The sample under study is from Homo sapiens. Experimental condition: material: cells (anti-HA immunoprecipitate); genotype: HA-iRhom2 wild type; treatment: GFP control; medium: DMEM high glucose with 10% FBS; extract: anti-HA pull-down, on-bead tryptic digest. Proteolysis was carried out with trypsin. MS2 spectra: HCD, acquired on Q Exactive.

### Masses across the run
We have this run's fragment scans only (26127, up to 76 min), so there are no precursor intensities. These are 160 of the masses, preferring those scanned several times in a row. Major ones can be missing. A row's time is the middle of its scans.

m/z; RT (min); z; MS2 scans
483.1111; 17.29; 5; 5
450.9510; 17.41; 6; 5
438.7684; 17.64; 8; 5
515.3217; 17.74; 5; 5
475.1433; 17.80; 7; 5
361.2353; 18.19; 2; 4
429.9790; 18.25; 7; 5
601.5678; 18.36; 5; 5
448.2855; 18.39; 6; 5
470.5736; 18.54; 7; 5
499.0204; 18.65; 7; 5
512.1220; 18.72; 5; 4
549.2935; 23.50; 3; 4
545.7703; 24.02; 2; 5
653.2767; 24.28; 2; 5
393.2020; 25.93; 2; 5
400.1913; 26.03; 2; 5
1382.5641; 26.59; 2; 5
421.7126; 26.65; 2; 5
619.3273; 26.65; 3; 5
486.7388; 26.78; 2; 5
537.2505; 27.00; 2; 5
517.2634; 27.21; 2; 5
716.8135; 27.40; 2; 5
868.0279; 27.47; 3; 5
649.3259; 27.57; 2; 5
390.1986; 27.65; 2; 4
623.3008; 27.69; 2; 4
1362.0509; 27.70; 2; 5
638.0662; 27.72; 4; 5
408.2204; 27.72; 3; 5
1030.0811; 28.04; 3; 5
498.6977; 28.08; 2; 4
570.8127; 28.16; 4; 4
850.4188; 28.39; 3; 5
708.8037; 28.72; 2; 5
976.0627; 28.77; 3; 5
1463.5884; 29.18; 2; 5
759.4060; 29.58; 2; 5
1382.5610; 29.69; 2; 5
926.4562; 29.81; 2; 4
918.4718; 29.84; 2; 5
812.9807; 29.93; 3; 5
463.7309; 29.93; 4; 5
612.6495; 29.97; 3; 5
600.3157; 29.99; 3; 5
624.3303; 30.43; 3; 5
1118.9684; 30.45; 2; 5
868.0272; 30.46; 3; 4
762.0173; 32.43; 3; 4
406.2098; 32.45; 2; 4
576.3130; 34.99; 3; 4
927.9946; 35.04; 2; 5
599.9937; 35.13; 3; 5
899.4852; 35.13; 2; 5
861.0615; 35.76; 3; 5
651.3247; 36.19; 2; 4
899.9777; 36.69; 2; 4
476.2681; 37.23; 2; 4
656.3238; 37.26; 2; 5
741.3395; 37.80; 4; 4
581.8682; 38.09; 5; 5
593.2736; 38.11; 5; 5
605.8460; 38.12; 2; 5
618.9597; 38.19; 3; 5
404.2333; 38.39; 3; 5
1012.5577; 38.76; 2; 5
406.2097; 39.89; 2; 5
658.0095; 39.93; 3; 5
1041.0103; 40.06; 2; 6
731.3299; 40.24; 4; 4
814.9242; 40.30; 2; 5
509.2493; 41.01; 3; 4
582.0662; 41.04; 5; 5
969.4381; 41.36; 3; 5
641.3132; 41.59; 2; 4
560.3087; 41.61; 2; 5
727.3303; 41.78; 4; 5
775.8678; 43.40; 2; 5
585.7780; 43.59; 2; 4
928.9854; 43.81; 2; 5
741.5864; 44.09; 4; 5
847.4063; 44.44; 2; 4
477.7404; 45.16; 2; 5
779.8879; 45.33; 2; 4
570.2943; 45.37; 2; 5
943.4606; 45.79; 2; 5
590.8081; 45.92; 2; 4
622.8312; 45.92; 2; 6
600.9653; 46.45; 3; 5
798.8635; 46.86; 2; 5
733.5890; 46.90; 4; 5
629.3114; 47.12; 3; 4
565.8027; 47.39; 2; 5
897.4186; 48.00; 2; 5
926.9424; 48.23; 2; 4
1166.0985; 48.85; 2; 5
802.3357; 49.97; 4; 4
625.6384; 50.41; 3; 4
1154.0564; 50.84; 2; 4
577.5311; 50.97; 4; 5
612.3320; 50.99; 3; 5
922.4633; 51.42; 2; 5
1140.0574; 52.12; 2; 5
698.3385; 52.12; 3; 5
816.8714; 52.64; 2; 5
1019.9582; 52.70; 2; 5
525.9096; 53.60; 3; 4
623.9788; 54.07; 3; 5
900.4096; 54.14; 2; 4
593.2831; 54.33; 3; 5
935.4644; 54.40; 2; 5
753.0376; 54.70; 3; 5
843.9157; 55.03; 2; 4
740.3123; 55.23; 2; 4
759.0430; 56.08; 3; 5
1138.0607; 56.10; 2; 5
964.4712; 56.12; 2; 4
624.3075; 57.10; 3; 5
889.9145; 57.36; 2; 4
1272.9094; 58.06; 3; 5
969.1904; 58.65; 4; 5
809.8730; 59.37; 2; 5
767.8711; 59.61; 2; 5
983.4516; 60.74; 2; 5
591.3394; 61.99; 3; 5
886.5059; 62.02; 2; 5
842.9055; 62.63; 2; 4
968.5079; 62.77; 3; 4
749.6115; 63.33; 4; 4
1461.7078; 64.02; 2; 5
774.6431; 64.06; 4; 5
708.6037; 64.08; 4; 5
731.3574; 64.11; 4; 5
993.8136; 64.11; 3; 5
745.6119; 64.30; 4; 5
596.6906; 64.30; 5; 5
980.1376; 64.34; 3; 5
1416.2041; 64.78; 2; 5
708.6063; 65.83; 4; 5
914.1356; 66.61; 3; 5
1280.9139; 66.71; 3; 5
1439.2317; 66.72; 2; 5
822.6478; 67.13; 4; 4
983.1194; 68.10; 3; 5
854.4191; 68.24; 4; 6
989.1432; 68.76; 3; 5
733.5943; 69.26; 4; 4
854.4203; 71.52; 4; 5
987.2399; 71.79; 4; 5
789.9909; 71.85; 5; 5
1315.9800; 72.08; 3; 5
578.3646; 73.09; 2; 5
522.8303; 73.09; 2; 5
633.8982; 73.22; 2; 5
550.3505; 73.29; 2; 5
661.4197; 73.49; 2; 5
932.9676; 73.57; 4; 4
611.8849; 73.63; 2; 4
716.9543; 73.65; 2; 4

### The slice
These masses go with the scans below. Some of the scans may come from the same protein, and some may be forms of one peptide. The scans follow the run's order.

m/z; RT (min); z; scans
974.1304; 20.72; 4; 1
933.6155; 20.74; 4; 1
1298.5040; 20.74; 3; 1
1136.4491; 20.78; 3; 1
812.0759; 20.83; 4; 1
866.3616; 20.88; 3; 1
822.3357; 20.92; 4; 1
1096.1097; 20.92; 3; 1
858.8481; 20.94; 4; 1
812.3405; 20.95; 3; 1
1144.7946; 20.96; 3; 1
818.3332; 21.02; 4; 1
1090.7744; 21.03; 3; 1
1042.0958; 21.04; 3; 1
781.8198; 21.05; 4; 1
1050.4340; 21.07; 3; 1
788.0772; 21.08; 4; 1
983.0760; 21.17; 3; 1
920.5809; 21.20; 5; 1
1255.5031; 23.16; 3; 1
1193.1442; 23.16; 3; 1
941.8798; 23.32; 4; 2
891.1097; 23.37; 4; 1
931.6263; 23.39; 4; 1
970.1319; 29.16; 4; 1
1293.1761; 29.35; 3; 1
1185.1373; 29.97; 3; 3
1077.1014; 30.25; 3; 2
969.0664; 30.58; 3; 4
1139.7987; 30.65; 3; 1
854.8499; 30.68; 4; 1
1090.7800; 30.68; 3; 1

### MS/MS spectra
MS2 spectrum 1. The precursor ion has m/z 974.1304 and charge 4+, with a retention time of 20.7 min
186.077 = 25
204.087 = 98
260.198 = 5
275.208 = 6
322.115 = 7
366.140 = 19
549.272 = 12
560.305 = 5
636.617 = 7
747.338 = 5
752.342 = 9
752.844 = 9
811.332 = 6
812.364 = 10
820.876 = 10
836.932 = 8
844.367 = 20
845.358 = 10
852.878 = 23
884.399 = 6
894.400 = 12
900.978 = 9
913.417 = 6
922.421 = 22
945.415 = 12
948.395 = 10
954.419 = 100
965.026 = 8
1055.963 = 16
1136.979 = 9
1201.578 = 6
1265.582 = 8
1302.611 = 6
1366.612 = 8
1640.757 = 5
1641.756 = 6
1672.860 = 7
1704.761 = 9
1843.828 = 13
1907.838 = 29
Fragment ions: y2 260.198; y4 549.272; y6 811.332; y7 948.395; y11 1366.612; y12^2 752.342; y6-CH4SO 747.338; y7-CH4SO 884.399; y10-CH4SO 1201.578; y11-CH4SO 1302.611; b3-NH3 322.115; ox HexNAc-H2O 186.077; ox HexNAc 204.087; ox HexHexNAc 366.140; Y1^3 636.617; Y0^2 852.878; Y1^2 954.419; Y2^2 1055.963; Y3^2 1136.979; Y0 1704.761; Y1 1907.838; y12^2 iso1 752.844
Candidate: SN[Glycan:HexNAc2Hex11]HTGFLHM[Oxidation]DC[Carbamidomethyl]EIK
Assignment confidence: 0.90

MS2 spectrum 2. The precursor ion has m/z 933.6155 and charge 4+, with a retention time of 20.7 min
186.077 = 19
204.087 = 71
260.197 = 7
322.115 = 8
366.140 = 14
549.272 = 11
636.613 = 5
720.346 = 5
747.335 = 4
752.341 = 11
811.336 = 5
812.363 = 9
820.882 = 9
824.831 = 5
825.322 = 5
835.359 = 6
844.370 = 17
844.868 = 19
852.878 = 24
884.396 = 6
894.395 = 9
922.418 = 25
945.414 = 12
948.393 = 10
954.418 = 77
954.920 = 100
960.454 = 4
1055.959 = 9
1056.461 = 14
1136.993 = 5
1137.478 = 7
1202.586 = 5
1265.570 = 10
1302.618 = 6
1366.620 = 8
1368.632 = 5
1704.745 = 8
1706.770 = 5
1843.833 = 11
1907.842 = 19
Fragment ions: y2 260.197; y4 549.272; y6 811.336; y7 948.393; y10 1265.570; y11 1366.620; y12^2 752.341; y6-CH4SO 747.335; y7-CH4SO 884.396; y11-CH4SO 1302.618; y12-CH4SO^2 720.346; b3-NH3 322.115; ox HexNAc-H2O 186.077; ox HexNAc 204.087; ox HexHexNAc 366.140; Y1^3 636.613; Y0^2 852.878; Y1^2 954.418; Y2^2 1055.959; Y3^2 1136.993; Y0 1704.745; Y1 1907.842; Y1^2 iso1 954.920; Y2^2 iso1 1056.461
Candidate: SN[Glycan:HexNAc2Hex10]HTGFLHM[Oxidation]DC[Carbamidomethyl]EIK
Assignment confidence: 0.90

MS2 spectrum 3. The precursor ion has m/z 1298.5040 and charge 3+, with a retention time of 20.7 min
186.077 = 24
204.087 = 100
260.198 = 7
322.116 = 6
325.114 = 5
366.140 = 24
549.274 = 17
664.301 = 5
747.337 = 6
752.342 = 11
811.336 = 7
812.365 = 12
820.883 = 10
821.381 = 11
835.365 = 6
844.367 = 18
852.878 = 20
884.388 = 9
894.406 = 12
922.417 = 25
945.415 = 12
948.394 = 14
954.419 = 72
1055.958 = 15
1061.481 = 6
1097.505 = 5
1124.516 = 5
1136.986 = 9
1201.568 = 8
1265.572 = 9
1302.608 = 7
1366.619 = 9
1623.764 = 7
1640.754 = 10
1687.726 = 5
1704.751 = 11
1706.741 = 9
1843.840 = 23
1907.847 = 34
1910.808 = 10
Fragment ions: y2 260.198; y4 549.274; y5 664.301; y6 811.336; y7 948.394; y8 1061.481; y10 1265.572; y11 1366.619; y12^2 752.342; y6-CH4SO 747.337; y10-CH4SO 1201.568; b3-NH3 322.116; ox HexNAc-H2O 186.077; ox HexNAc 204.087; ox HexHexNAc 366.140; Y0^2 852.878; Y1^2 954.419; Y2^2 1055.958; Y3^2 1136.986; Y0 1704.751; Y1 1907.847
Candidate: SN[Glycan:HexNAc2Hex11]HTGFLHM[Oxidation]DC[Carbamidomethyl]EIK
Assignment confidence: 0.90

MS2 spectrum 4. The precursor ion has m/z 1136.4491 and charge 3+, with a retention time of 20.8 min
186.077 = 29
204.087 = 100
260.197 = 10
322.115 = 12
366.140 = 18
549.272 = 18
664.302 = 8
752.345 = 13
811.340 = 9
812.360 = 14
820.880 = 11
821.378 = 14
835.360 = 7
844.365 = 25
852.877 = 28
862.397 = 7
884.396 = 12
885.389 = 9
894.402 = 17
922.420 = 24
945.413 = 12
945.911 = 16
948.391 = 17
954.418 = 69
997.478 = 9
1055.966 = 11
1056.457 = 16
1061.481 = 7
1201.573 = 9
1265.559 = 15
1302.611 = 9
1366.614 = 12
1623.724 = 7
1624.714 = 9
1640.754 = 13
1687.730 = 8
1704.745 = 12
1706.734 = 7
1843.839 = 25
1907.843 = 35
Fragment ions: y2 260.197; y4 549.272; y5 664.302; y6 811.340; y7 948.391; y8 1061.481; y10 1265.559; y11 1366.614; y12^2 752.345; y7-CH4SO 884.396; y8-CH4SO 997.478; y10-CH4SO 1201.573; y11-CH4SO 1302.611; b3-NH3 322.115; ox HexNAc-H2O 186.077; ox HexNAc 204.087; ox HexHexNAc 366.140; Y0^2 852.877; Y1^2 954.418; Y2^2 1055.966; Y0 1704.745; Y1 1907.843
Candidate: SN[Glycan:HexNAc2Hex8]HTGFLHM[Oxidation]DC[Carbamidomethyl]EIK
Assignment confidence: 0.90

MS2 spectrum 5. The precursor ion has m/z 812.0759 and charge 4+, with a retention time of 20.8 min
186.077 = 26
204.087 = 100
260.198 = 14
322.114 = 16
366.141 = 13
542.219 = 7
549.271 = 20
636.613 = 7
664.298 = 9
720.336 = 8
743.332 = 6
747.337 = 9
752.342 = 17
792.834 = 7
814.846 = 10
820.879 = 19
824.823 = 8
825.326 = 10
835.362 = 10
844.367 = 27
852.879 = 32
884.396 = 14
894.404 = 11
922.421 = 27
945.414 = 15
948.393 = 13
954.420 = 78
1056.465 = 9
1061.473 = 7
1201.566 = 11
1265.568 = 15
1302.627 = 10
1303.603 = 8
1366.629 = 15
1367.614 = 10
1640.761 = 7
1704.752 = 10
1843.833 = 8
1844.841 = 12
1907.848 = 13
Fragment ions: y2 260.198; y4 549.271; y5 664.298; y7 948.393; y8 1061.473; y10 1265.568; y11 1366.629; y12^2 752.342; y6-CH4SO 747.337; y7-CH4SO 884.396; y10-CH4SO 1201.566; y12-H2O^2 743.332; b3-NH3 322.114; ox HexNAc-H2O 186.077; ox HexNAc 204.087; ox HexHexNAc 366.141; Y1^3 636.613; Y0^2 852.879; Y1^2 954.420; Y0 1704.752; Y1 1907.848
Candidate: SN[Glycan:HexNAc2Hex7]HTGFLHM[Oxidation]DC[Carbamidomethyl]EIK
Assignment confidence: 0.90

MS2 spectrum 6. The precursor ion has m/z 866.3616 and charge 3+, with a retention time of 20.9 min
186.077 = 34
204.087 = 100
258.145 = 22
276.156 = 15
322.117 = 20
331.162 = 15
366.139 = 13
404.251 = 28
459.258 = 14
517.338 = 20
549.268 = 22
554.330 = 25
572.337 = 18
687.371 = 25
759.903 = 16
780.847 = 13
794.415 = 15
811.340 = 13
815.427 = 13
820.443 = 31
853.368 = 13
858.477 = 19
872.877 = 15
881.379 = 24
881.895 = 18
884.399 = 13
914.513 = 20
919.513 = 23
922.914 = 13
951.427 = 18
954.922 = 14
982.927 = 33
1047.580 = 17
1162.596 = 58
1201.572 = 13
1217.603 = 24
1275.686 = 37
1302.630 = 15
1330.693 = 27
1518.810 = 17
Fragment ions: -
Candidate: no reliable match

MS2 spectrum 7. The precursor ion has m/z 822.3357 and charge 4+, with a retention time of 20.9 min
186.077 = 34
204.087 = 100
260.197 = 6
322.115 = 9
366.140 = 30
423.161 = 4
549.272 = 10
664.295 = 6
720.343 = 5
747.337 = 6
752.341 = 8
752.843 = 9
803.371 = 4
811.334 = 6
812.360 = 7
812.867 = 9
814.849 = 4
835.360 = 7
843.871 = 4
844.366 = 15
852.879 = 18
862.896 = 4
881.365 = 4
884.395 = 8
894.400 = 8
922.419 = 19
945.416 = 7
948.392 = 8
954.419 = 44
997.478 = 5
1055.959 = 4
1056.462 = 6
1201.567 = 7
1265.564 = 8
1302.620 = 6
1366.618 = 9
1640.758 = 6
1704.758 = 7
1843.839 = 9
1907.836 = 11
Fragment ions: y2 260.197; y4 549.272; y5 664.295; y6 811.334; y7 948.392; y10 1265.564; y11 1366.618; y12^2 752.341; y6-CH4SO 747.337; y7-CH4SO 884.395; y8-CH4SO 997.478; y10-CH4SO 1201.567; y11-CH4SO 1302.620; y12-CH4SO^2 720.343; b3-NH3 322.115; b4-NH3 423.161; ox HexNAc-H2O 186.077; ox HexNAc 204.087; ox HexHexNAc 366.140; Y0^2 852.879; Y1^2 954.419; Y2^2 1055.959; Y0 1704.758; Y1 1907.836; y12^2 iso1 752.843; Y2^2 iso1 1056.462
Candidate: SN[Glycan:HexNAc3Hex6]HTGFLHM[Oxidation]DC[Carbamidomethyl]EIK
Assignment confidence: 0.90

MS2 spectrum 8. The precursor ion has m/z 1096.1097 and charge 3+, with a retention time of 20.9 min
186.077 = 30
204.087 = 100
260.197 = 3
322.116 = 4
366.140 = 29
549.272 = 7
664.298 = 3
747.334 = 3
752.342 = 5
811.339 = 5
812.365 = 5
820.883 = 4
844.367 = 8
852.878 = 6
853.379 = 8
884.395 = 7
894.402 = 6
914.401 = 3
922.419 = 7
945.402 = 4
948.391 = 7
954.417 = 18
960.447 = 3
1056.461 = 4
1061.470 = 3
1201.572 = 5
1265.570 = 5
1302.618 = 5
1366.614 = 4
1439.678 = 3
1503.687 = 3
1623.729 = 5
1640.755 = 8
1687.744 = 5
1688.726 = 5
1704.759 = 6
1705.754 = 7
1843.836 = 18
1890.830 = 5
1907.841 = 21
Fragment ions: y2 260.197; y4 549.272; y5 664.298; y6 811.339; y7 948.391; y8 1061.470; y10 1265.570; y11 1366.614; y12 1503.687; y12^2 752.342; y6-CH4SO 747.334; y7-CH4SO 884.395; y10-CH4SO 1201.572; y11-CH4SO 1302.618; y12-CH4SO 1439.678; b3-NH3 322.116; ox HexNAc-H2O 186.077; ox HexNAc 204.087; ox HexHexNAc 366.140; Y0^2 852.878; Y1^2 954.417; Y0 1704.759; Y1 1907.841; Y0^2 iso1 853.379; Y0 iso1 1705.754
Candidate: SN[Glycan:HexNAc3Hex6]HTGFLHM[Oxidation]DC[Carbamidomethyl]EIK
Assignment confidence: 0.90

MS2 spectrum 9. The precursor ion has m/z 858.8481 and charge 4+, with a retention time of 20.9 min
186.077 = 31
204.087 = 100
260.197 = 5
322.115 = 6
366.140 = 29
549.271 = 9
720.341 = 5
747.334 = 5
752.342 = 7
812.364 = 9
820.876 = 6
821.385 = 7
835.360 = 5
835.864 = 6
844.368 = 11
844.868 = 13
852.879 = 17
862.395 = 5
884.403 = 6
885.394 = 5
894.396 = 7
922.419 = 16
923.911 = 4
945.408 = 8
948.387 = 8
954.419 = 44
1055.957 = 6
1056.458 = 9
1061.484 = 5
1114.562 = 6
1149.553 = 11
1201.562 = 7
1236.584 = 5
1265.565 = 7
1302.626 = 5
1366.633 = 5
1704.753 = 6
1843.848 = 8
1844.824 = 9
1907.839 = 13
Fragment ions: y2 260.197; y4 549.271; y7 948.387; y8 1061.484; y10 1265.565; y11 1366.633; y12^2 752.342; y6-CH4SO 747.334; y10-CH4SO 1201.562; y11-CH4SO 1302.626; y12-CH4SO^2 720.341; b3-NH3 322.115; ox HexNAc-H2O 186.077; ox HexNAc 204.087; ox HexHexNAc 366.140; Y0^2 852.879; Y1^2 954.419; Y2^2 1055.957; Y0 1704.753; Y1 1907.839; Y2^2 iso1 1056.458
Candidate: SNHTGFLHM[Oxidation]DC[Carbamidomethyl]EIK with an N-glycan of about 1728 Da, composition not settled
Assignment confidence: 0.90

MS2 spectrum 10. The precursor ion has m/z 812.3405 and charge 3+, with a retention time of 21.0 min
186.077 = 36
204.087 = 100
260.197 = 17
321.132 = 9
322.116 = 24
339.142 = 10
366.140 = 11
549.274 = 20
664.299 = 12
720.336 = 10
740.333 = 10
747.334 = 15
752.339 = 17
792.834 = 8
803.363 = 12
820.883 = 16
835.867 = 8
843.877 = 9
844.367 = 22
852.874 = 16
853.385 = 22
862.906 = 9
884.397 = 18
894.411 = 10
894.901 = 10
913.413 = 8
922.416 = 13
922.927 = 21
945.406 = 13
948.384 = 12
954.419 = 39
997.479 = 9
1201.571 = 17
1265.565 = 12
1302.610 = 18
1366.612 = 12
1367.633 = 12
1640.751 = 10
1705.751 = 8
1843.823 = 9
Fragment ions: y2 260.197; y4 549.274; y5 664.299; y7 948.384; y10 1265.565; y11 1366.612; y12^2 752.339; b3 339.142; y6-CH4SO 747.334; y7-CH4SO 884.397; y8-CH4SO 997.479; y10-CH4SO 1201.571; y11-CH4SO 1302.610; y12-CH4SO^2 720.336; b3-H2O 321.132; b3-NH3 322.116; b7-NH3 740.333; ox HexNAc-H2O 186.077; ox HexNAc 204.087; ox HexHexNAc 366.140; Y0^2 852.874; Y1^2 954.419
Candidate: SN[Glycan:HexNAc2Hex2]HTGFLHM[Oxidation]DC[Carbamidomethyl]EIK
Assignment confidence: 0.90

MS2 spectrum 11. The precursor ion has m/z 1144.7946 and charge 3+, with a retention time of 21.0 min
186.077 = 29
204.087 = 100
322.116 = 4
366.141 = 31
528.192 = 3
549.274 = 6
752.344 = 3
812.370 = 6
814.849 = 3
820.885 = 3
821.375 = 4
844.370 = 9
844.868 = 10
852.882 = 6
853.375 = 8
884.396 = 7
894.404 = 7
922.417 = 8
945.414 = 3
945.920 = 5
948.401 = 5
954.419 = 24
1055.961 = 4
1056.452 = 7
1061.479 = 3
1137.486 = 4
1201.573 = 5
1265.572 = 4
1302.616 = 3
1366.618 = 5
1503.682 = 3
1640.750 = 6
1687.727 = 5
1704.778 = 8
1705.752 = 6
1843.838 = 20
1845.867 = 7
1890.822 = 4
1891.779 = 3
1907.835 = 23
Fragment ions: y4 549.274; y7 948.401; y8 1061.479; y10 1265.572; y11 1366.618; y12 1503.682; y12^2 752.344; y7-CH4SO 884.396; y10-CH4SO 1201.573; y11-CH4SO 1302.616; b3-NH3 322.116; ox HexNAc-H2O 186.077; ox HexNAc 204.087; ox HexHexNAc 366.141; ox Hex2HexNAc 528.192; Y0^2 852.882; Y1^2 954.419; Y2^2 1055.961; Y1 1907.835
Candidate: SNHTGFLHM[Oxidation]DC[Carbamidomethyl]EIK carrying about 1728 Da of N-glycan of unsettled composition
Assignment confidence: 0.90

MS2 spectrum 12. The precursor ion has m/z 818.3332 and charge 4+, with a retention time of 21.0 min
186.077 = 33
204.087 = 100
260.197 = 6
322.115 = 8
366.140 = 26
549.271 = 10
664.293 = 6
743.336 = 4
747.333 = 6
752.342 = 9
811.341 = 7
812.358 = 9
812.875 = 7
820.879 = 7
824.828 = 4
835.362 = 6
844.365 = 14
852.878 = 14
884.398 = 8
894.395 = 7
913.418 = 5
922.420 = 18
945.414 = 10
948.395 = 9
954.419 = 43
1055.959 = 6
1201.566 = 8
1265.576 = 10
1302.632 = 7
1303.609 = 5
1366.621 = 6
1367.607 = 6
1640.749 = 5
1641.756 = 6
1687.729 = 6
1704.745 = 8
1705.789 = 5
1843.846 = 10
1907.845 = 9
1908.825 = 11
Fragment ions: y2 260.197; y4 549.271; y5 664.293; y6 811.341; y7 948.395; y10 1265.576; y11 1366.621; y12^2 752.342; y6-CH4SO 747.333; y7-CH4SO 884.398; y10-CH4SO 1201.566; y12-H2O^2 743.336; b3-NH3 322.115; ox HexNAc-H2O 186.077; ox HexNAc 204.087; ox HexHexNAc 366.140; Y0^2 852.878; Y1^2 954.419; Y2^2 1055.959; Y0 1704.745; Y1 1907.845
Candidate: SNHTGFLHM[Oxidation]DC[Carbamidomethyl]EIK plus an N-glycan near 1566 Da; its composition is open
Assignment confidence: 0.90

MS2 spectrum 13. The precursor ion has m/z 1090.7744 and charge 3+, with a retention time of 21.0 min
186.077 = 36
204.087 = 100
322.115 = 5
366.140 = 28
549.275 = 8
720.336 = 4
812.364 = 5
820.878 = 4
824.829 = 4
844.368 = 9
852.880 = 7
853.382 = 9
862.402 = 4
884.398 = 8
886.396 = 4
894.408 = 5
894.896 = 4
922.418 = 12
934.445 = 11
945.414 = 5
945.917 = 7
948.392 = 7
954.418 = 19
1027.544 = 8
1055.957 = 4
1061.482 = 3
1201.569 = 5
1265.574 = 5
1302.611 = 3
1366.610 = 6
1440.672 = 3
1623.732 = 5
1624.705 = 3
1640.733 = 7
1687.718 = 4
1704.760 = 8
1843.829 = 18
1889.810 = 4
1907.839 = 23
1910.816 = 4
Fragment ions: y4 549.275; y7 948.392; y8 1061.482; y10 1265.574; y11 1366.610; b8 894.408; y7-CH4SO 884.398; y10-CH4SO 1201.569; y11-CH4SO 1302.611; b3-NH3 322.115; ox HexNAc-H2O 186.077; ox HexNAc 204.087; ox HexHexNAc 366.140; Y0^2 852.880; Y1^2 954.418; Y2^2 1055.957; Y0 1704.760; Y1 1907.839; Y0^2 iso1 853.382
Candidate: SNHTGFLHM[Oxidation]DC[Carbamidomethyl]EIK carrying about 1566 Da of N-glycan of unsettled composition
Assignment confidence: 0.90

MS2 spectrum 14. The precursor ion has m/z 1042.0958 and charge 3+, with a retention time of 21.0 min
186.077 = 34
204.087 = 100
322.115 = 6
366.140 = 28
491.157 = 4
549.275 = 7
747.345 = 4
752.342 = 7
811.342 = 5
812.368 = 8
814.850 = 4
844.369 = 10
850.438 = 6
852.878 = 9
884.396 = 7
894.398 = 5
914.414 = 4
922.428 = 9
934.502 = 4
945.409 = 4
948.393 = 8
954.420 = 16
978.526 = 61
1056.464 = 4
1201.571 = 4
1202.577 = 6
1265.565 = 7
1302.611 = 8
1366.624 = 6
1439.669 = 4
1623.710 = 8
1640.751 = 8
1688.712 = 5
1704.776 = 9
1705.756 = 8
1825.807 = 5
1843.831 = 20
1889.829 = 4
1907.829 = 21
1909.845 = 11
Fragment ions: y4 549.275; y6 811.342; y7 948.393; y10 1265.565; y11 1366.624; y12^2 752.342; y7-CH4SO 884.396; y10-CH4SO 1201.571; b3-NH3 322.115; ox HexNAc-H2O 186.077; ox HexNAc 204.087; ox HexHexNAc 366.140; Y0^2 852.878; Y1^2 954.420; Y0 1704.776; Y1 1907.829; y10-CH4SO iso1 1202.577
Candidate: SNHTGFLHM[Oxidation]DC[Carbamidomethyl]EIK with an N-glycan of about 1420 Da, composition not settled
Assignment confidence: 0.90

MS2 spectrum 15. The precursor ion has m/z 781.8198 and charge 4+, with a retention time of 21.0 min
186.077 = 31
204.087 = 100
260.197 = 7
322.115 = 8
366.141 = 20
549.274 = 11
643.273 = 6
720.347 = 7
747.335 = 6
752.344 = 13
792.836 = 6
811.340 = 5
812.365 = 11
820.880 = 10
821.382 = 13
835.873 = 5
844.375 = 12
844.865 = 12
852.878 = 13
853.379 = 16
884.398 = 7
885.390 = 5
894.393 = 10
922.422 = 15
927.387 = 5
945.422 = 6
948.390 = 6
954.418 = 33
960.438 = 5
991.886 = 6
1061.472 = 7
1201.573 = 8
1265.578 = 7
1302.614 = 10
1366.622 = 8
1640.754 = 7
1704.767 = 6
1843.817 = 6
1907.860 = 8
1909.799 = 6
Fragment ions: y2 260.197; y4 549.274; y6 811.340; y7 948.390; y8 1061.472; y10 1265.578; y11 1366.622; y12^2 752.344; y6-CH4SO 747.335; y7-CH4SO 884.398; y10-CH4SO 1201.573; y12-CH4SO^2 720.347; b3-NH3 322.115; ox HexNAc-H2O 186.077; ox HexNAc 204.087; ox HexHexNAc 366.141; Y0^2 852.878; Y1^2 954.418; Y0 1704.767; Y1 1907.860; Y0^2 iso1 853.379
Candidate: SN[Glycan:HexNAc3Hex5]HTGFLHM[Oxidation]DC[Carbamidomethyl]EIK
Assignment confidence: 0.90

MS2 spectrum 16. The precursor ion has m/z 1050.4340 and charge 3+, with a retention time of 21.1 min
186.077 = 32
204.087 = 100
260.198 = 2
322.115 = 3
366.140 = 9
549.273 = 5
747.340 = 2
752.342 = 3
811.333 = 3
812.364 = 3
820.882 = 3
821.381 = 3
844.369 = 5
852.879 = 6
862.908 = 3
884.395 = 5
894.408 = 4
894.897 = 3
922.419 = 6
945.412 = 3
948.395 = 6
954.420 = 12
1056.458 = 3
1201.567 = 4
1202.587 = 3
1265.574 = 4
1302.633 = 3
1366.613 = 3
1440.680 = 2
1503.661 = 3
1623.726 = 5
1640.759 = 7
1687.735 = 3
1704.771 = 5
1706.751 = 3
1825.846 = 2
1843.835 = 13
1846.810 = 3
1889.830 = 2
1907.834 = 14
Fragment ions: y2 260.198; y4 549.273; y6 811.333; y7 948.395; y10 1265.574; y11 1366.613; y12 1503.661; y12^2 752.342; y6-CH4SO 747.340; y7-CH4SO 884.395; y10-CH4SO 1201.567; b3-NH3 322.115; ox HexNAc-H2O 186.077; ox HexNAc 204.087; ox HexHexNAc 366.140; Y0^2 852.879; Y1^2 954.420; Y0 1704.771; Y1 1907.834
Candidate: SN[Glycan:HexNAc4Hex3Fuc1]HTGFLHM[Oxidation]DC[Carbamidomethyl]EIK
Assignment confidence: 0.90

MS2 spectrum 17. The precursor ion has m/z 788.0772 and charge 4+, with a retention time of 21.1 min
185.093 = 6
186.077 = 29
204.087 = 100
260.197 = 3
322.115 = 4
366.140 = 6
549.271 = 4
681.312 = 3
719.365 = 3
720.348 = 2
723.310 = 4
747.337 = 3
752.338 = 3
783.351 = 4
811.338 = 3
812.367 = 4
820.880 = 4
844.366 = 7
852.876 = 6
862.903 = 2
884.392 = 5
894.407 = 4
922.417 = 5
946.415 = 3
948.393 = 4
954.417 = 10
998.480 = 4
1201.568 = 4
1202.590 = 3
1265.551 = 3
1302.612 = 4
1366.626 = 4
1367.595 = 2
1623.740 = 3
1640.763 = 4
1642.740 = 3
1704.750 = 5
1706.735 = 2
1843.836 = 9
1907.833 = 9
Fragment ions: y2 260.197; y4 549.271; y6 811.338; y7 948.393; y10 1265.551; y11 1366.626; y12^2 752.338; b8 894.407; y6-CH4SO 747.337; y7-CH4SO 884.392; y10-CH4SO 1201.568; y11-CH4SO 1302.612; b3-NH3 322.115; ox HexNAc-H2O 186.077; ox HexNAc 204.087; ox HexHexNAc 366.140; Y0^2 852.876; Y1^2 954.417; Y0 1704.750; Y1 1907.833
Candidate: SN[Glycan:HexNAc4Hex3Fuc1]HTGFLHM[Oxidation]DC[Carbamidomethyl]EIK
Assignment confidence: 0.90

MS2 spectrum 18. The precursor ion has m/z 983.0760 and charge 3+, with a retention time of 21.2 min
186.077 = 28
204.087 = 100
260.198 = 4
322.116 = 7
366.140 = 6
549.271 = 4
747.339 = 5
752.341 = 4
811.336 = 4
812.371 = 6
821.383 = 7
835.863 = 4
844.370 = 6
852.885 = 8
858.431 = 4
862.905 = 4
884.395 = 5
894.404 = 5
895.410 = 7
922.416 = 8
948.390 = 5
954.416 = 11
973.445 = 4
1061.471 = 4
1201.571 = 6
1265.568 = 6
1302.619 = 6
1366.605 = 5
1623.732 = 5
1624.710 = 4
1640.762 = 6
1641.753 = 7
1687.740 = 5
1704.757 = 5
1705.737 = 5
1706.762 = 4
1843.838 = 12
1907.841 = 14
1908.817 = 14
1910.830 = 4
Fragment ions: y2 260.198; y4 549.271; y6 811.336; y7 948.390; y8 1061.471; y10 1265.568; y11 1366.605; y12^2 752.341; y6-CH4SO 747.339; y7-CH4SO 884.395; y10-CH4SO 1201.571; y11-CH4SO 1302.619; b3-NH3 322.116; ox HexNAc-H2O 186.077; ox HexNAc 204.087; ox HexHexNAc 366.140; Y0^2 852.885; Y1^2 954.416; Y0 1704.757; Y1 1907.841
Candidate: SNHTGFLHM[Oxidation]DC[Carbamidomethyl]EIK, glycosylated (about 1241 Da of glycan, composition uncertain), taking the precursor as the M+1 isotope peak
Assignment confidence: 0.90

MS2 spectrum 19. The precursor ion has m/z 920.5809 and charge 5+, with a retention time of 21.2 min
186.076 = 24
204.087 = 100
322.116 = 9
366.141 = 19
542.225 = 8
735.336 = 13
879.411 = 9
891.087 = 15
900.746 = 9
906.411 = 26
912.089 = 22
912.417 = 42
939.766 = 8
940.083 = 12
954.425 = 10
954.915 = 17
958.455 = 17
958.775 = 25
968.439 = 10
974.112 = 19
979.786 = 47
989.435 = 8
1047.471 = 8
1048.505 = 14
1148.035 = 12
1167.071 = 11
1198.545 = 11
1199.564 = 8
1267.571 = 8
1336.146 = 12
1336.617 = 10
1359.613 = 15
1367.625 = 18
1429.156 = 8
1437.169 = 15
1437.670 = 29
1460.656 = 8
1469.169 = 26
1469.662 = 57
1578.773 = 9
Fragment ions: y9 1048.505; y13 1578.773; y16^2 989.435; y19^2 1148.035; y20^2 1198.545; y15-NH3^2 912.417; b3-NH3 322.116; ox HexNAc-H2O 186.076; ox HexNAc 204.087; ox HexHexNAc 366.141; Y0^3 912.089; Y1^3 979.786; Y2^3 1047.471; Y0^2 1367.625; Y1^2 1469.169; Y1^2 iso1 1469.662
Candidate: SN[Glycan:HexNAc2Hex9]HTGFLHM[Oxidation]DC[Carbamidomethyl]EIKGRPC[Carbamidomethyl]C[Carbamidomethyl]IGTK
Assignment confidence: 0.90

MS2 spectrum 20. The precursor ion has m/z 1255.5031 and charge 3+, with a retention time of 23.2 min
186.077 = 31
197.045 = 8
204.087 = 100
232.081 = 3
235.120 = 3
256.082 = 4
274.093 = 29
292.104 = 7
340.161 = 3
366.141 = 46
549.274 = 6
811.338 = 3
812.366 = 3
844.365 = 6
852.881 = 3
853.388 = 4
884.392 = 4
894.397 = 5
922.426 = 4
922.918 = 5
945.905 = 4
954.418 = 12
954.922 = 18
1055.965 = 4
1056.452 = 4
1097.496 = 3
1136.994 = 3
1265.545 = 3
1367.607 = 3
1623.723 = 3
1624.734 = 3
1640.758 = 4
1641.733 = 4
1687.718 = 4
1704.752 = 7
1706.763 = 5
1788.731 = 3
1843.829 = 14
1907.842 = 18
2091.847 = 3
Fragment ions: y4 549.274; y6 811.338; y10 1265.545; y7-CH4SO 884.392; ox HexNAc-H2O 186.077; ox HexNAc 204.087; ox NeuAc-H2O 274.093; ox NeuAc 292.104; ox HexHexNAc 366.141; Y0^2 852.881; Y1^2 954.418; Y2^2 1055.965; Y3^2 1136.994; Y0 1704.752; Y1 1907.842; Y0^2 iso1 853.388; Y1^2 iso1 954.922
Candidate: SNHTGFLHM[Oxidation]DC[Carbamidomethyl]EIK, glycosylated (about 2060 Da of glycan, composition uncertain)
Assignment confidence: 0.90

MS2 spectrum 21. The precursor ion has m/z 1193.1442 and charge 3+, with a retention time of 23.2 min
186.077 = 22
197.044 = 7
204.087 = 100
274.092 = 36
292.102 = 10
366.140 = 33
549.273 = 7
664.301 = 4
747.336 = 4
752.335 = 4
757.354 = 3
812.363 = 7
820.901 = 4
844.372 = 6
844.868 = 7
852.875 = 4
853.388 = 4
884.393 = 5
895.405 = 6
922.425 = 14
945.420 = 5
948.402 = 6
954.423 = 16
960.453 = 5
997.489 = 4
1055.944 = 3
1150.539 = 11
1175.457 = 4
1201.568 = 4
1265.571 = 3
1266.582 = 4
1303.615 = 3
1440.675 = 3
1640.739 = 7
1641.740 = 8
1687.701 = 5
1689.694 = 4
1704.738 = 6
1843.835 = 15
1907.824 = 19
Fragment ions: y4 549.273; y5 664.301; y7 948.402; y10 1265.571; y12^2 752.335; b7 757.354; y6-CH4SO 747.336; y7-CH4SO 884.393; y8-CH4SO 997.489; y10-CH4SO 1201.568; ox HexNAc-H2O 186.077; ox HexNAc 204.087; ox NeuAc-H2O 274.092; ox NeuAc 292.102; ox HexHexNAc 366.140; Y0^2 852.875; Y1^2 954.423; Y2^2 1055.944; Y0 1704.738; Y1 1907.824; y10 iso1 1266.582
Candidate: SN[Glycan:HexNAc3Hex6NeuAc1]HTGFLHM[Oxidation]DC[Carbamidomethyl]EIK
Assignment confidence: 0.90

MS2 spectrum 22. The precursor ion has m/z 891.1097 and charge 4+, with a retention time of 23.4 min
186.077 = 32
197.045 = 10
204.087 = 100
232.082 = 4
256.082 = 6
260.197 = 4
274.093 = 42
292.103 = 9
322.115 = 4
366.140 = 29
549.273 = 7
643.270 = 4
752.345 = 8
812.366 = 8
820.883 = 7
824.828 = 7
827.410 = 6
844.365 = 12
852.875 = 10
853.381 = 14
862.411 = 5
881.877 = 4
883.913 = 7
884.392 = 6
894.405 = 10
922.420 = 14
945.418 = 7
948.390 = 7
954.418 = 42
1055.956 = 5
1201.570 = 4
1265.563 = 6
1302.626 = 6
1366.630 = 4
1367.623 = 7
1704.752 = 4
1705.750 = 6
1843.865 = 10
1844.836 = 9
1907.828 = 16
Fragment ions: y2 260.197; y4 549.273; y7 948.390; y10 1265.563; y11 1366.630; y12^2 752.345; b8 894.405; y7-CH4SO 884.392; y10-CH4SO 1201.570; b3-NH3 322.115; ox HexNAc-H2O 186.077; ox HexNAc 204.087; ox NeuAc-H2O 274.093; ox NeuAc 292.103; ox HexHexNAc 366.140; Y0^2 852.875; Y1^2 954.418; Y2^2 1055.956; Y0 1704.752; Y1 1907.828; Y0^2 iso1 853.381; y11 iso1 1367.623; Y0 iso1 1705.750
Candidate: SNHTGFLHM[Oxidation]DC[Carbamidomethyl]EIK plus an N-glycan near 1857 Da; its composition is open
Assignment confidence: 0.90

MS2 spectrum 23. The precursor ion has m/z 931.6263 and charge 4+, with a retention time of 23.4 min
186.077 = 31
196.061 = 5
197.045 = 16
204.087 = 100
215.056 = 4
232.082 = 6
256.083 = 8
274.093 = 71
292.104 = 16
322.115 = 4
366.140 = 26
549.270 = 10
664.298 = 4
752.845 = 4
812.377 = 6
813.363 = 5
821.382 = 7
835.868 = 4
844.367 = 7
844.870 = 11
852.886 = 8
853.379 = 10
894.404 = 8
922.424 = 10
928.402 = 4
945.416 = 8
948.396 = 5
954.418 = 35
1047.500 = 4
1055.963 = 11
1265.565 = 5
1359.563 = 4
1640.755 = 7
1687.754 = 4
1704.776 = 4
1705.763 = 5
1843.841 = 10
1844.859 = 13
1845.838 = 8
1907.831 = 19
Fragment ions: y4 549.270; y5 664.298; y7 948.396; y10 1265.565; b3-NH3 322.115; ox HexNAc-H2O 186.077; ox HexNAc 204.087; ox NeuAc-H2O 274.093; ox NeuAc 292.104; ox HexHexNAc 366.140; Y0^2 852.886; Y1^2 954.418; Y2^2 1055.963; Y1 1907.831
Candidate: SNHTGFLHM[Oxidation]DC[Carbamidomethyl]EIK carrying about 2019 Da of N-glycan of unsettled composition
Assignment confidence: 0.90

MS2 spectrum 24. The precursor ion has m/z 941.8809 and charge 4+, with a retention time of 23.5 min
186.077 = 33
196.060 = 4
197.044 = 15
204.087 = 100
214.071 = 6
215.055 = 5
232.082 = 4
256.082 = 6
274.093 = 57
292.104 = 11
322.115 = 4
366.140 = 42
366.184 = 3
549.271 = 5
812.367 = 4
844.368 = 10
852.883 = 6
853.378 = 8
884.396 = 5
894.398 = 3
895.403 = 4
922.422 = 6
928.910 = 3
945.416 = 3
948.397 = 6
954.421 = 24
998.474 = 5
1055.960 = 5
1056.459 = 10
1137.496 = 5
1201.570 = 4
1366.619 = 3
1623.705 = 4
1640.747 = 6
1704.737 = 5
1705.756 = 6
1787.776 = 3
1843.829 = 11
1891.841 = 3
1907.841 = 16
Fragment ions: y4 549.271; y7 948.397; y11 1366.619; y7-CH4SO 884.396; y10-CH4SO 1201.570; b3-NH3 322.115; ox HexNAc-H2O 186.077; ox HexNAc 204.087; ox NeuAc-H2O 274.093; ox NeuAc 292.104; ox HexHexNAc 366.140; Y0^2 852.883; Y1^2 954.421; Y2^2 1055.960; Y0 1704.737; Y1 1907.841; Y0^2 iso1 853.378; Y2^2 iso1 1056.459
Candidate: SNHTGFLHM[Oxidation]DC[Carbamidomethyl]EIK, glycosylated (about 2060 Da of glycan, composition uncertain)
Assignment confidence: 0.90

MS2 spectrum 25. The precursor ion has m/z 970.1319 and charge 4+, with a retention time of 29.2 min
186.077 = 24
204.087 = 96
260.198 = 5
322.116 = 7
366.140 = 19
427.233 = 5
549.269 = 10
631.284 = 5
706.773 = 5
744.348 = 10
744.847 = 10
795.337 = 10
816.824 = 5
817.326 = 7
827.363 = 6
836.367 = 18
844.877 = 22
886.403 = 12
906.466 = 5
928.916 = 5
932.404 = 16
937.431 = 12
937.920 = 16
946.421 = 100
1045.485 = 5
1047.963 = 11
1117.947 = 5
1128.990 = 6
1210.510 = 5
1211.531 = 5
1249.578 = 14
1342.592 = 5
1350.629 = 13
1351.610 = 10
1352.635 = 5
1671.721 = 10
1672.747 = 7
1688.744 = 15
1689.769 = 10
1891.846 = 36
Fragment ions: y2 260.198; y4 549.269; y6 795.337; y7 932.404; y8 1045.485; y10 1249.578; y11 1350.629; y12^2 744.348; b3-NH3 322.116; b12-NH3^2 706.773; ox HexNAc-H2O 186.077; ox HexNAc 204.087; ox HexHexNAc 366.140; Y1^3 631.284; Y0^2 844.877; Y1^2 946.421; Y2^2 1047.963; Y3^2 1128.990; Y0 1688.744; Y1 1891.846; y12^2 iso1 744.847
Candidate: SN[Glycan:HexNAc2Hex11]HTGFLHMDC[Carbamidomethyl]EIK
Assignment confidence: 0.90

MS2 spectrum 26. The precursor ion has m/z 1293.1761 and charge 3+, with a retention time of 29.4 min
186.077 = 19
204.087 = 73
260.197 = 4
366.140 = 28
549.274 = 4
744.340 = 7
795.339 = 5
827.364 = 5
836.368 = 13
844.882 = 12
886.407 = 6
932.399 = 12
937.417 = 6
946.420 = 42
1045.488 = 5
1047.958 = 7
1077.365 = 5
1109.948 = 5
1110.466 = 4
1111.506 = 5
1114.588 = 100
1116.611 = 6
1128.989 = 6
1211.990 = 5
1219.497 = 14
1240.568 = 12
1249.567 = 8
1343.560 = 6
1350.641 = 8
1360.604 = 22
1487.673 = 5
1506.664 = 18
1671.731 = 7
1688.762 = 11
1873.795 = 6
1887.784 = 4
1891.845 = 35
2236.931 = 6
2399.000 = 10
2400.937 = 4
Fragment ions: y2 260.197; y4 549.274; y6 795.339; y7 932.399; y8 1045.488; y10 1249.567; y11 1350.641; y12 1487.673; y12^2 744.340; ox HexNAc-H2O 186.077; ox HexNAc 204.087; ox HexHexNAc 366.140; Y0^2 844.882; Y1^2 946.420; Y2^2 1047.958; Y3^2 1128.989; Y0 1688.762; Y1 1891.845
Candidate: SN[Glycan:HexNAc2Hex11]HTGFLHMDC[Carbamidomethyl]EIK
Assignment confidence: 0.90

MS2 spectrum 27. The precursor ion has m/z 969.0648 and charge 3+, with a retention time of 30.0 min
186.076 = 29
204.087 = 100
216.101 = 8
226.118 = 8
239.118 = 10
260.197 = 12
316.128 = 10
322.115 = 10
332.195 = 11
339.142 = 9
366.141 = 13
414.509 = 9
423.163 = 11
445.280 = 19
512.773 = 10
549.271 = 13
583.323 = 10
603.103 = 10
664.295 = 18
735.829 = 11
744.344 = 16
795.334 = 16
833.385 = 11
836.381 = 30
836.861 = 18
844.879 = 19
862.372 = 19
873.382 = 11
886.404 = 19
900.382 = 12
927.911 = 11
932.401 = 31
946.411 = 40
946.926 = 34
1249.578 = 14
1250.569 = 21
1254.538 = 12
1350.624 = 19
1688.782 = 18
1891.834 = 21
Fragment ions: y2 260.197; y4 549.271; y5 664.295; y6 795.334; y7 932.401; y10 1249.578; y11 1350.624; y12^2 744.344; b3 339.142; y12-NH3^2 735.829; b3-NH3 322.115; b4-NH3 423.163; ox HexNAc-H2O 186.076; ox HexNAc 204.087; ox HexHexNAc 366.141; Y0^2 844.879; Y1^2 946.411; Y1 1891.834
Candidate: SN[Glycan:HexNAc2Hex5]HTGFLHMDC[Carbamidomethyl]EIK
Assignment confidence: 0.90

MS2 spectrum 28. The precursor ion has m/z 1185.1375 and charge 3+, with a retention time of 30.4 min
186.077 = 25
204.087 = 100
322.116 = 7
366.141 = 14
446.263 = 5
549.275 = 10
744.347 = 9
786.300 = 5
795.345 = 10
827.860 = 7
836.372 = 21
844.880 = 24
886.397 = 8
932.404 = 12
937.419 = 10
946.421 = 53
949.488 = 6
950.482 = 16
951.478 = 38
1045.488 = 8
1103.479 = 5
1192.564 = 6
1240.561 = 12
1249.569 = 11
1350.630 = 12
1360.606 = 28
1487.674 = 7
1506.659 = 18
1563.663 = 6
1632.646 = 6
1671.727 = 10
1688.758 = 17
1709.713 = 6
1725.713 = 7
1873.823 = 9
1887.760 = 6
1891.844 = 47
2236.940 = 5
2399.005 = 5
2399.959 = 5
Fragment ions: y4 549.275; y6 795.345; y7 932.404; y8 1045.488; y9 1192.564; y10 1249.569; y11 1350.630; y12^2 744.347; b3-NH3 322.116; ox HexNAc-H2O 186.077; ox HexNAc 204.087; ox HexHexNAc 366.141; Y0^2 844.880; Y1^2 946.421; Y0 1688.758; Y1 1891.844
Candidate: SN[Glycan:HexNAc2Hex9]HTGFLHMDC[Carbamidomethyl]EIK
Assignment confidence: 0.90

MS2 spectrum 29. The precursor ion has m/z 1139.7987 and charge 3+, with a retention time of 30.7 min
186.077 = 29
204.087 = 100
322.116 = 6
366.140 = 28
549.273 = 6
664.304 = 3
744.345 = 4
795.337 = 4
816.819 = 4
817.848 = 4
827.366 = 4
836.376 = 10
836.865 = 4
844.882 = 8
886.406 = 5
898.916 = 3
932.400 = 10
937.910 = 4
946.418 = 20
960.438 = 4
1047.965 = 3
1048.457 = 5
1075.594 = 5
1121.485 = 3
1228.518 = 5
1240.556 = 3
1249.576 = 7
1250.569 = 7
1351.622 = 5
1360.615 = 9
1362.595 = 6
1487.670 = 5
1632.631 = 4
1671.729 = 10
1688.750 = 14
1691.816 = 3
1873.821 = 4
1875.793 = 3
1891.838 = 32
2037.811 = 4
Fragment ions: y4 549.273; y5 664.304; y6 795.337; y7 932.400; y10 1249.576; y12 1487.670; y12^2 744.345; b3-NH3 322.116; ox HexNAc-H2O 186.077; ox HexNAc 204.087; ox HexHexNAc 366.140; Y0^2 844.882; Y1^2 946.418; Y2^2 1047.965; Y0 1688.750; Y1 1891.838; y10 iso1 1250.569
Candidate: SNHTGFLHMDC[Carbamidomethyl]EIK plus an N-glycan near 1728 Da; its composition is open, taking the precursor as the M+1 isotope peak
Assignment confidence: 0.90

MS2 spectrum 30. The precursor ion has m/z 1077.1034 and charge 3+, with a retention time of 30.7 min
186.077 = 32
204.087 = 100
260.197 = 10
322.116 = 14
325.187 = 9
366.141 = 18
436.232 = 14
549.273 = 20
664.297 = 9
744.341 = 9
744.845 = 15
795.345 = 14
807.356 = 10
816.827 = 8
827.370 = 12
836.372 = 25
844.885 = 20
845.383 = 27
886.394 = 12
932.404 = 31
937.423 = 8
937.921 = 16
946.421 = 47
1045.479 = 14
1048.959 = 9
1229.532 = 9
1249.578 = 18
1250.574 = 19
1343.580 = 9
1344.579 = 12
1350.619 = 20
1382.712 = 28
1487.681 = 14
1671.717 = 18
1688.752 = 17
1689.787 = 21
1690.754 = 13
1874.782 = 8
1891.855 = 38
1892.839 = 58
Fragment ions: y2 260.197; y4 549.273; y5 664.297; y6 795.345; y7 932.404; y8 1045.479; y10 1249.578; y11 1350.619; y12 1487.681; y12^2 744.341; b3-NH3 322.116; ox HexNAc-H2O 186.077; ox HexNAc 204.087; ox HexHexNAc 366.141; Y0^2 844.885; Y1^2 946.421; Y0 1688.752; Y1 1891.855; y12^2 iso1 744.845; Y0^2 iso1 845.383; y10 iso1 1250.574
Candidate: SN[Glycan:HexNAc2Hex7]HTGFLHMDC[Carbamidomethyl]EIK
Assignment confidence: 0.90

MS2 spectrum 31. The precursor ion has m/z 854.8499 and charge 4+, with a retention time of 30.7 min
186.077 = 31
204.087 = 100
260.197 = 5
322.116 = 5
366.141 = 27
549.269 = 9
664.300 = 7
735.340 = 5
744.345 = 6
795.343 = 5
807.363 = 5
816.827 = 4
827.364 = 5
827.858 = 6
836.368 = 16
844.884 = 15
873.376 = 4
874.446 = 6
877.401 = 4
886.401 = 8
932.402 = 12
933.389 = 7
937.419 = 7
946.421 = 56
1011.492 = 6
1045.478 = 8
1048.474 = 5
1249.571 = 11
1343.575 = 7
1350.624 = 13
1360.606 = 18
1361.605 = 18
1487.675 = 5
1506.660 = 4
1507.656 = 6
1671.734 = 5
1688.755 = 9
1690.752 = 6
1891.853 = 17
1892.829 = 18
Fragment ions: y2 260.197; y4 549.269; y5 664.300; y6 795.343; y7 932.402; y8 1045.478; y10 1249.571; y11 1350.624; y12 1487.675; y12^2 744.345; y12-H2O^2 735.340; b3-NH3 322.116; b8-NH3 877.401; ox HexNAc-H2O 186.077; ox HexNAc 204.087; ox HexHexNAc 366.141; Y0^2 844.884; Y1^2 946.421; Y0 1688.755; Y1 1891.853
Candidate: SNHTGFLHMDC[Carbamidomethyl]EIK carrying about 1728 Da of N-glycan of unsettled composition
Assignment confidence: 0.90

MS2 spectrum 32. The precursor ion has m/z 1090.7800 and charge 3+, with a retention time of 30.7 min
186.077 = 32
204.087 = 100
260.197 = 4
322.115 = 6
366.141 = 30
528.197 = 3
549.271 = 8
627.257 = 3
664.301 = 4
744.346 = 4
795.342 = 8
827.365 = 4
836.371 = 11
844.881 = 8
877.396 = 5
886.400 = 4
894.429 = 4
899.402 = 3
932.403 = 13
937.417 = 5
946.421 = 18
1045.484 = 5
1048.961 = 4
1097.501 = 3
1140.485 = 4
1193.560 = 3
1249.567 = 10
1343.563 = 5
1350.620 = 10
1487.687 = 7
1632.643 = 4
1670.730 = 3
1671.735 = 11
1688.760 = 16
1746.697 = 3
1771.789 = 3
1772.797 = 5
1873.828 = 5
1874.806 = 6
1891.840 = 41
Fragment ions: y2 260.197; y4 549.271; y5 664.301; y6 795.342; y7 932.403; y8 1045.484; y10 1249.567; y11 1350.620; y12 1487.687; y12^2 744.346; b8 894.429; b10 1140.485; b3-NH3 322.115; b6-NH3 627.257; b8-NH3 877.396; ox HexNAc-H2O 186.077; ox HexNAc 204.087; ox HexHexNAc 366.141; ox Hex2HexNAc 528.197; Y0^2 844.881; Y1^2 946.421; Y0 1688.760; Y1 1891.840
Candidate: SN[Glycan:HexNAc3Hex6]HTGFLHMDC[Carbamidomethyl]EIK
Assignment confidence: 0.90

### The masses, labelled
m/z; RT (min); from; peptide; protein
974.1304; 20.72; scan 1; SN[Glycan:HexNAc2Hex11]HTGFLHM[Oxidation]DC[Carbamidomethyl]EIK; RHBDF2
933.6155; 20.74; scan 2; SN[Glycan:HexNAc2Hex10]HTGFLHM[Oxidation]DC[Carbamidomethyl]EIK; RHBDF2
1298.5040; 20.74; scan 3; SN[Glycan:HexNAc2Hex11]HTGFLHM[Oxidation]DC[Carbamidomethyl]EIK; RHBDF2
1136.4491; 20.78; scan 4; SN[Glycan:HexNAc2Hex8]HTGFLHM[Oxidation]DC[Carbamidomethyl]EIK; RHBDF2
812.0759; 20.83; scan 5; SN[Glycan:HexNAc2Hex7]HTGFLHM[Oxidation]DC[Carbamidomethyl]EIK; RHBDF2
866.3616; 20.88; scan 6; unassigned; -
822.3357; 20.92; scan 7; SN[Glycan:HexNAc3Hex6]HTGFLHM[Oxidation]DC[Carbamidomethyl]EIK; RHBDF2
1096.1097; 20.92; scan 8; SN[Glycan:HexNAc3Hex6]HTGFLHM[Oxidation]DC[Carbamidomethyl]EIK; RHBDF2
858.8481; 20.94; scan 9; SNHTGFLHM[Oxidation]DC[Carbamidomethyl]EIK, glycosylated (about 1728 Da of glycan, composition uncertain); RHBDF2
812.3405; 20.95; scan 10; SN[Glycan:HexNAc2Hex2]HTGFLHM[Oxidation]DC[Carbamidomethyl]EIK; RHBDF2
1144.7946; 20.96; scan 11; SNHTGFLHM[Oxidation]DC[Carbamidomethyl]EIK carrying about 1728 Da of N-glycan of unsettled composition; RHBDF2
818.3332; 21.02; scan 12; SNHTGFLHM[Oxidation]DC[Carbamidomethyl]EIK carrying about 1566 Da of N-glycan of unsettled composition; RHBDF2
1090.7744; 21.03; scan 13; SNHTGFLHM[Oxidation]DC[Carbamidomethyl]EIK plus an N-glycan near 1566 Da; its composition is open; RHBDF2
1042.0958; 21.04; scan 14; SNHTGFLHM[Oxidation]DC[Carbamidomethyl]EIK with an N-glycan of about 1420 Da, composition not settled; RHBDF2
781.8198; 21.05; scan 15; SN[Glycan:HexNAc3Hex5]HTGFLHM[Oxidation]DC[Carbamidomethyl]EIK; RHBDF2
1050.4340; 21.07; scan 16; SN[Glycan:HexNAc4Hex3Fuc1]HTGFLHM[Oxidation]DC[Carbamidomethyl]EIK; RHBDF2
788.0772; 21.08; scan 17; SN[Glycan:HexNAc4Hex3Fuc1]HTGFLHM[Oxidation]DC[Carbamidomethyl]EIK; RHBDF2
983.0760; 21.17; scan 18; SNHTGFLHM[Oxidation]DC[Carbamidomethyl]EIK with an N-glycan of about 1241 Da, composition not settled, taking the precursor as the M+1 isotope peak; RHBDF2
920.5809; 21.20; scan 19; SN[Glycan:HexNAc2Hex9]HTGFLHM[Oxidation]DC[Carbamidomethyl]EIKGRPC[Carbamidomethyl]C[Carbamidomethyl]IGTK; RHBDF2
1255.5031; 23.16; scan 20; SNHTGFLHM[Oxidation]DC[Carbamidomethyl]EIK plus an N-glycan near 2060 Da; its composition is open; RHBDF2
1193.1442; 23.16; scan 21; SN[Glycan:HexNAc3Hex6NeuAc1]HTGFLHM[Oxidation]DC[Carbamidomethyl]EIK; RHBDF2
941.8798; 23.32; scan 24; SNHTGFLHM[Oxidation]DC[Carbamidomethyl]EIK with an N-glycan of about 2060 Da, composition not settled; RHBDF2
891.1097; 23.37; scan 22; SNHTGFLHM[Oxidation]DC[Carbamidomethyl]EIK plus an N-glycan near 1857 Da; its composition is open; RHBDF2
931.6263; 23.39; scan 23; SNHTGFLHM[Oxidation]DC[Carbamidomethyl]EIK plus an N-glycan near 2019 Da; its composition is open; RHBDF2
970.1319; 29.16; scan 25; SN[Glycan:HexNAc2Hex11]HTGFLHMDC[Carbamidomethyl]EIK; RHBDF2
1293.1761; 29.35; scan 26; SN[Glycan:HexNAc2Hex11]HTGFLHMDC[Carbamidomethyl]EIK; RHBDF2
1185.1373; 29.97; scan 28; SN[Glycan:HexNAc2Hex9]HTGFLHMDC[Carbamidomethyl]EIK; RHBDF2
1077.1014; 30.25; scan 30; SN[Glycan:HexNAc2Hex7]HTGFLHMDC[Carbamidomethyl]EIK; RHBDF2
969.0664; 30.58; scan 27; SN[Glycan:HexNAc2Hex5]HTGFLHMDC[Carbamidomethyl]EIK; RHBDF2
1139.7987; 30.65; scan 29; SNHTGFLHMDC[Carbamidomethyl]EIK with an N-glycan of about 1728 Da, composition not settled, taking the precursor as the M+1 isotope peak; RHBDF2
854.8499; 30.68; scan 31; SNHTGFLHMDC[Carbamidomethyl]EIK plus an N-glycan near 1728 Da; its composition is open; RHBDF2
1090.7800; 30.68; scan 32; SN[Glycan:HexNAc3Hex6]HTGFLHMDC[Carbamidomethyl]EIK; RHBDF2

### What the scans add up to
- Scans 1, 2, 3, 4, 5, 7, 8, 9, 10, 11, 12, 13, 14, 15, 16, 17, 18, 19, 20, 21, 22, 23, 24, 25, 26, 27, 28, 29, 30, 31 and 32: 2 peptides of Inactive rhomboid protein 2 (RHBDF2, Q6PJF5). These scans cover residues 583-605 of its 856 residues.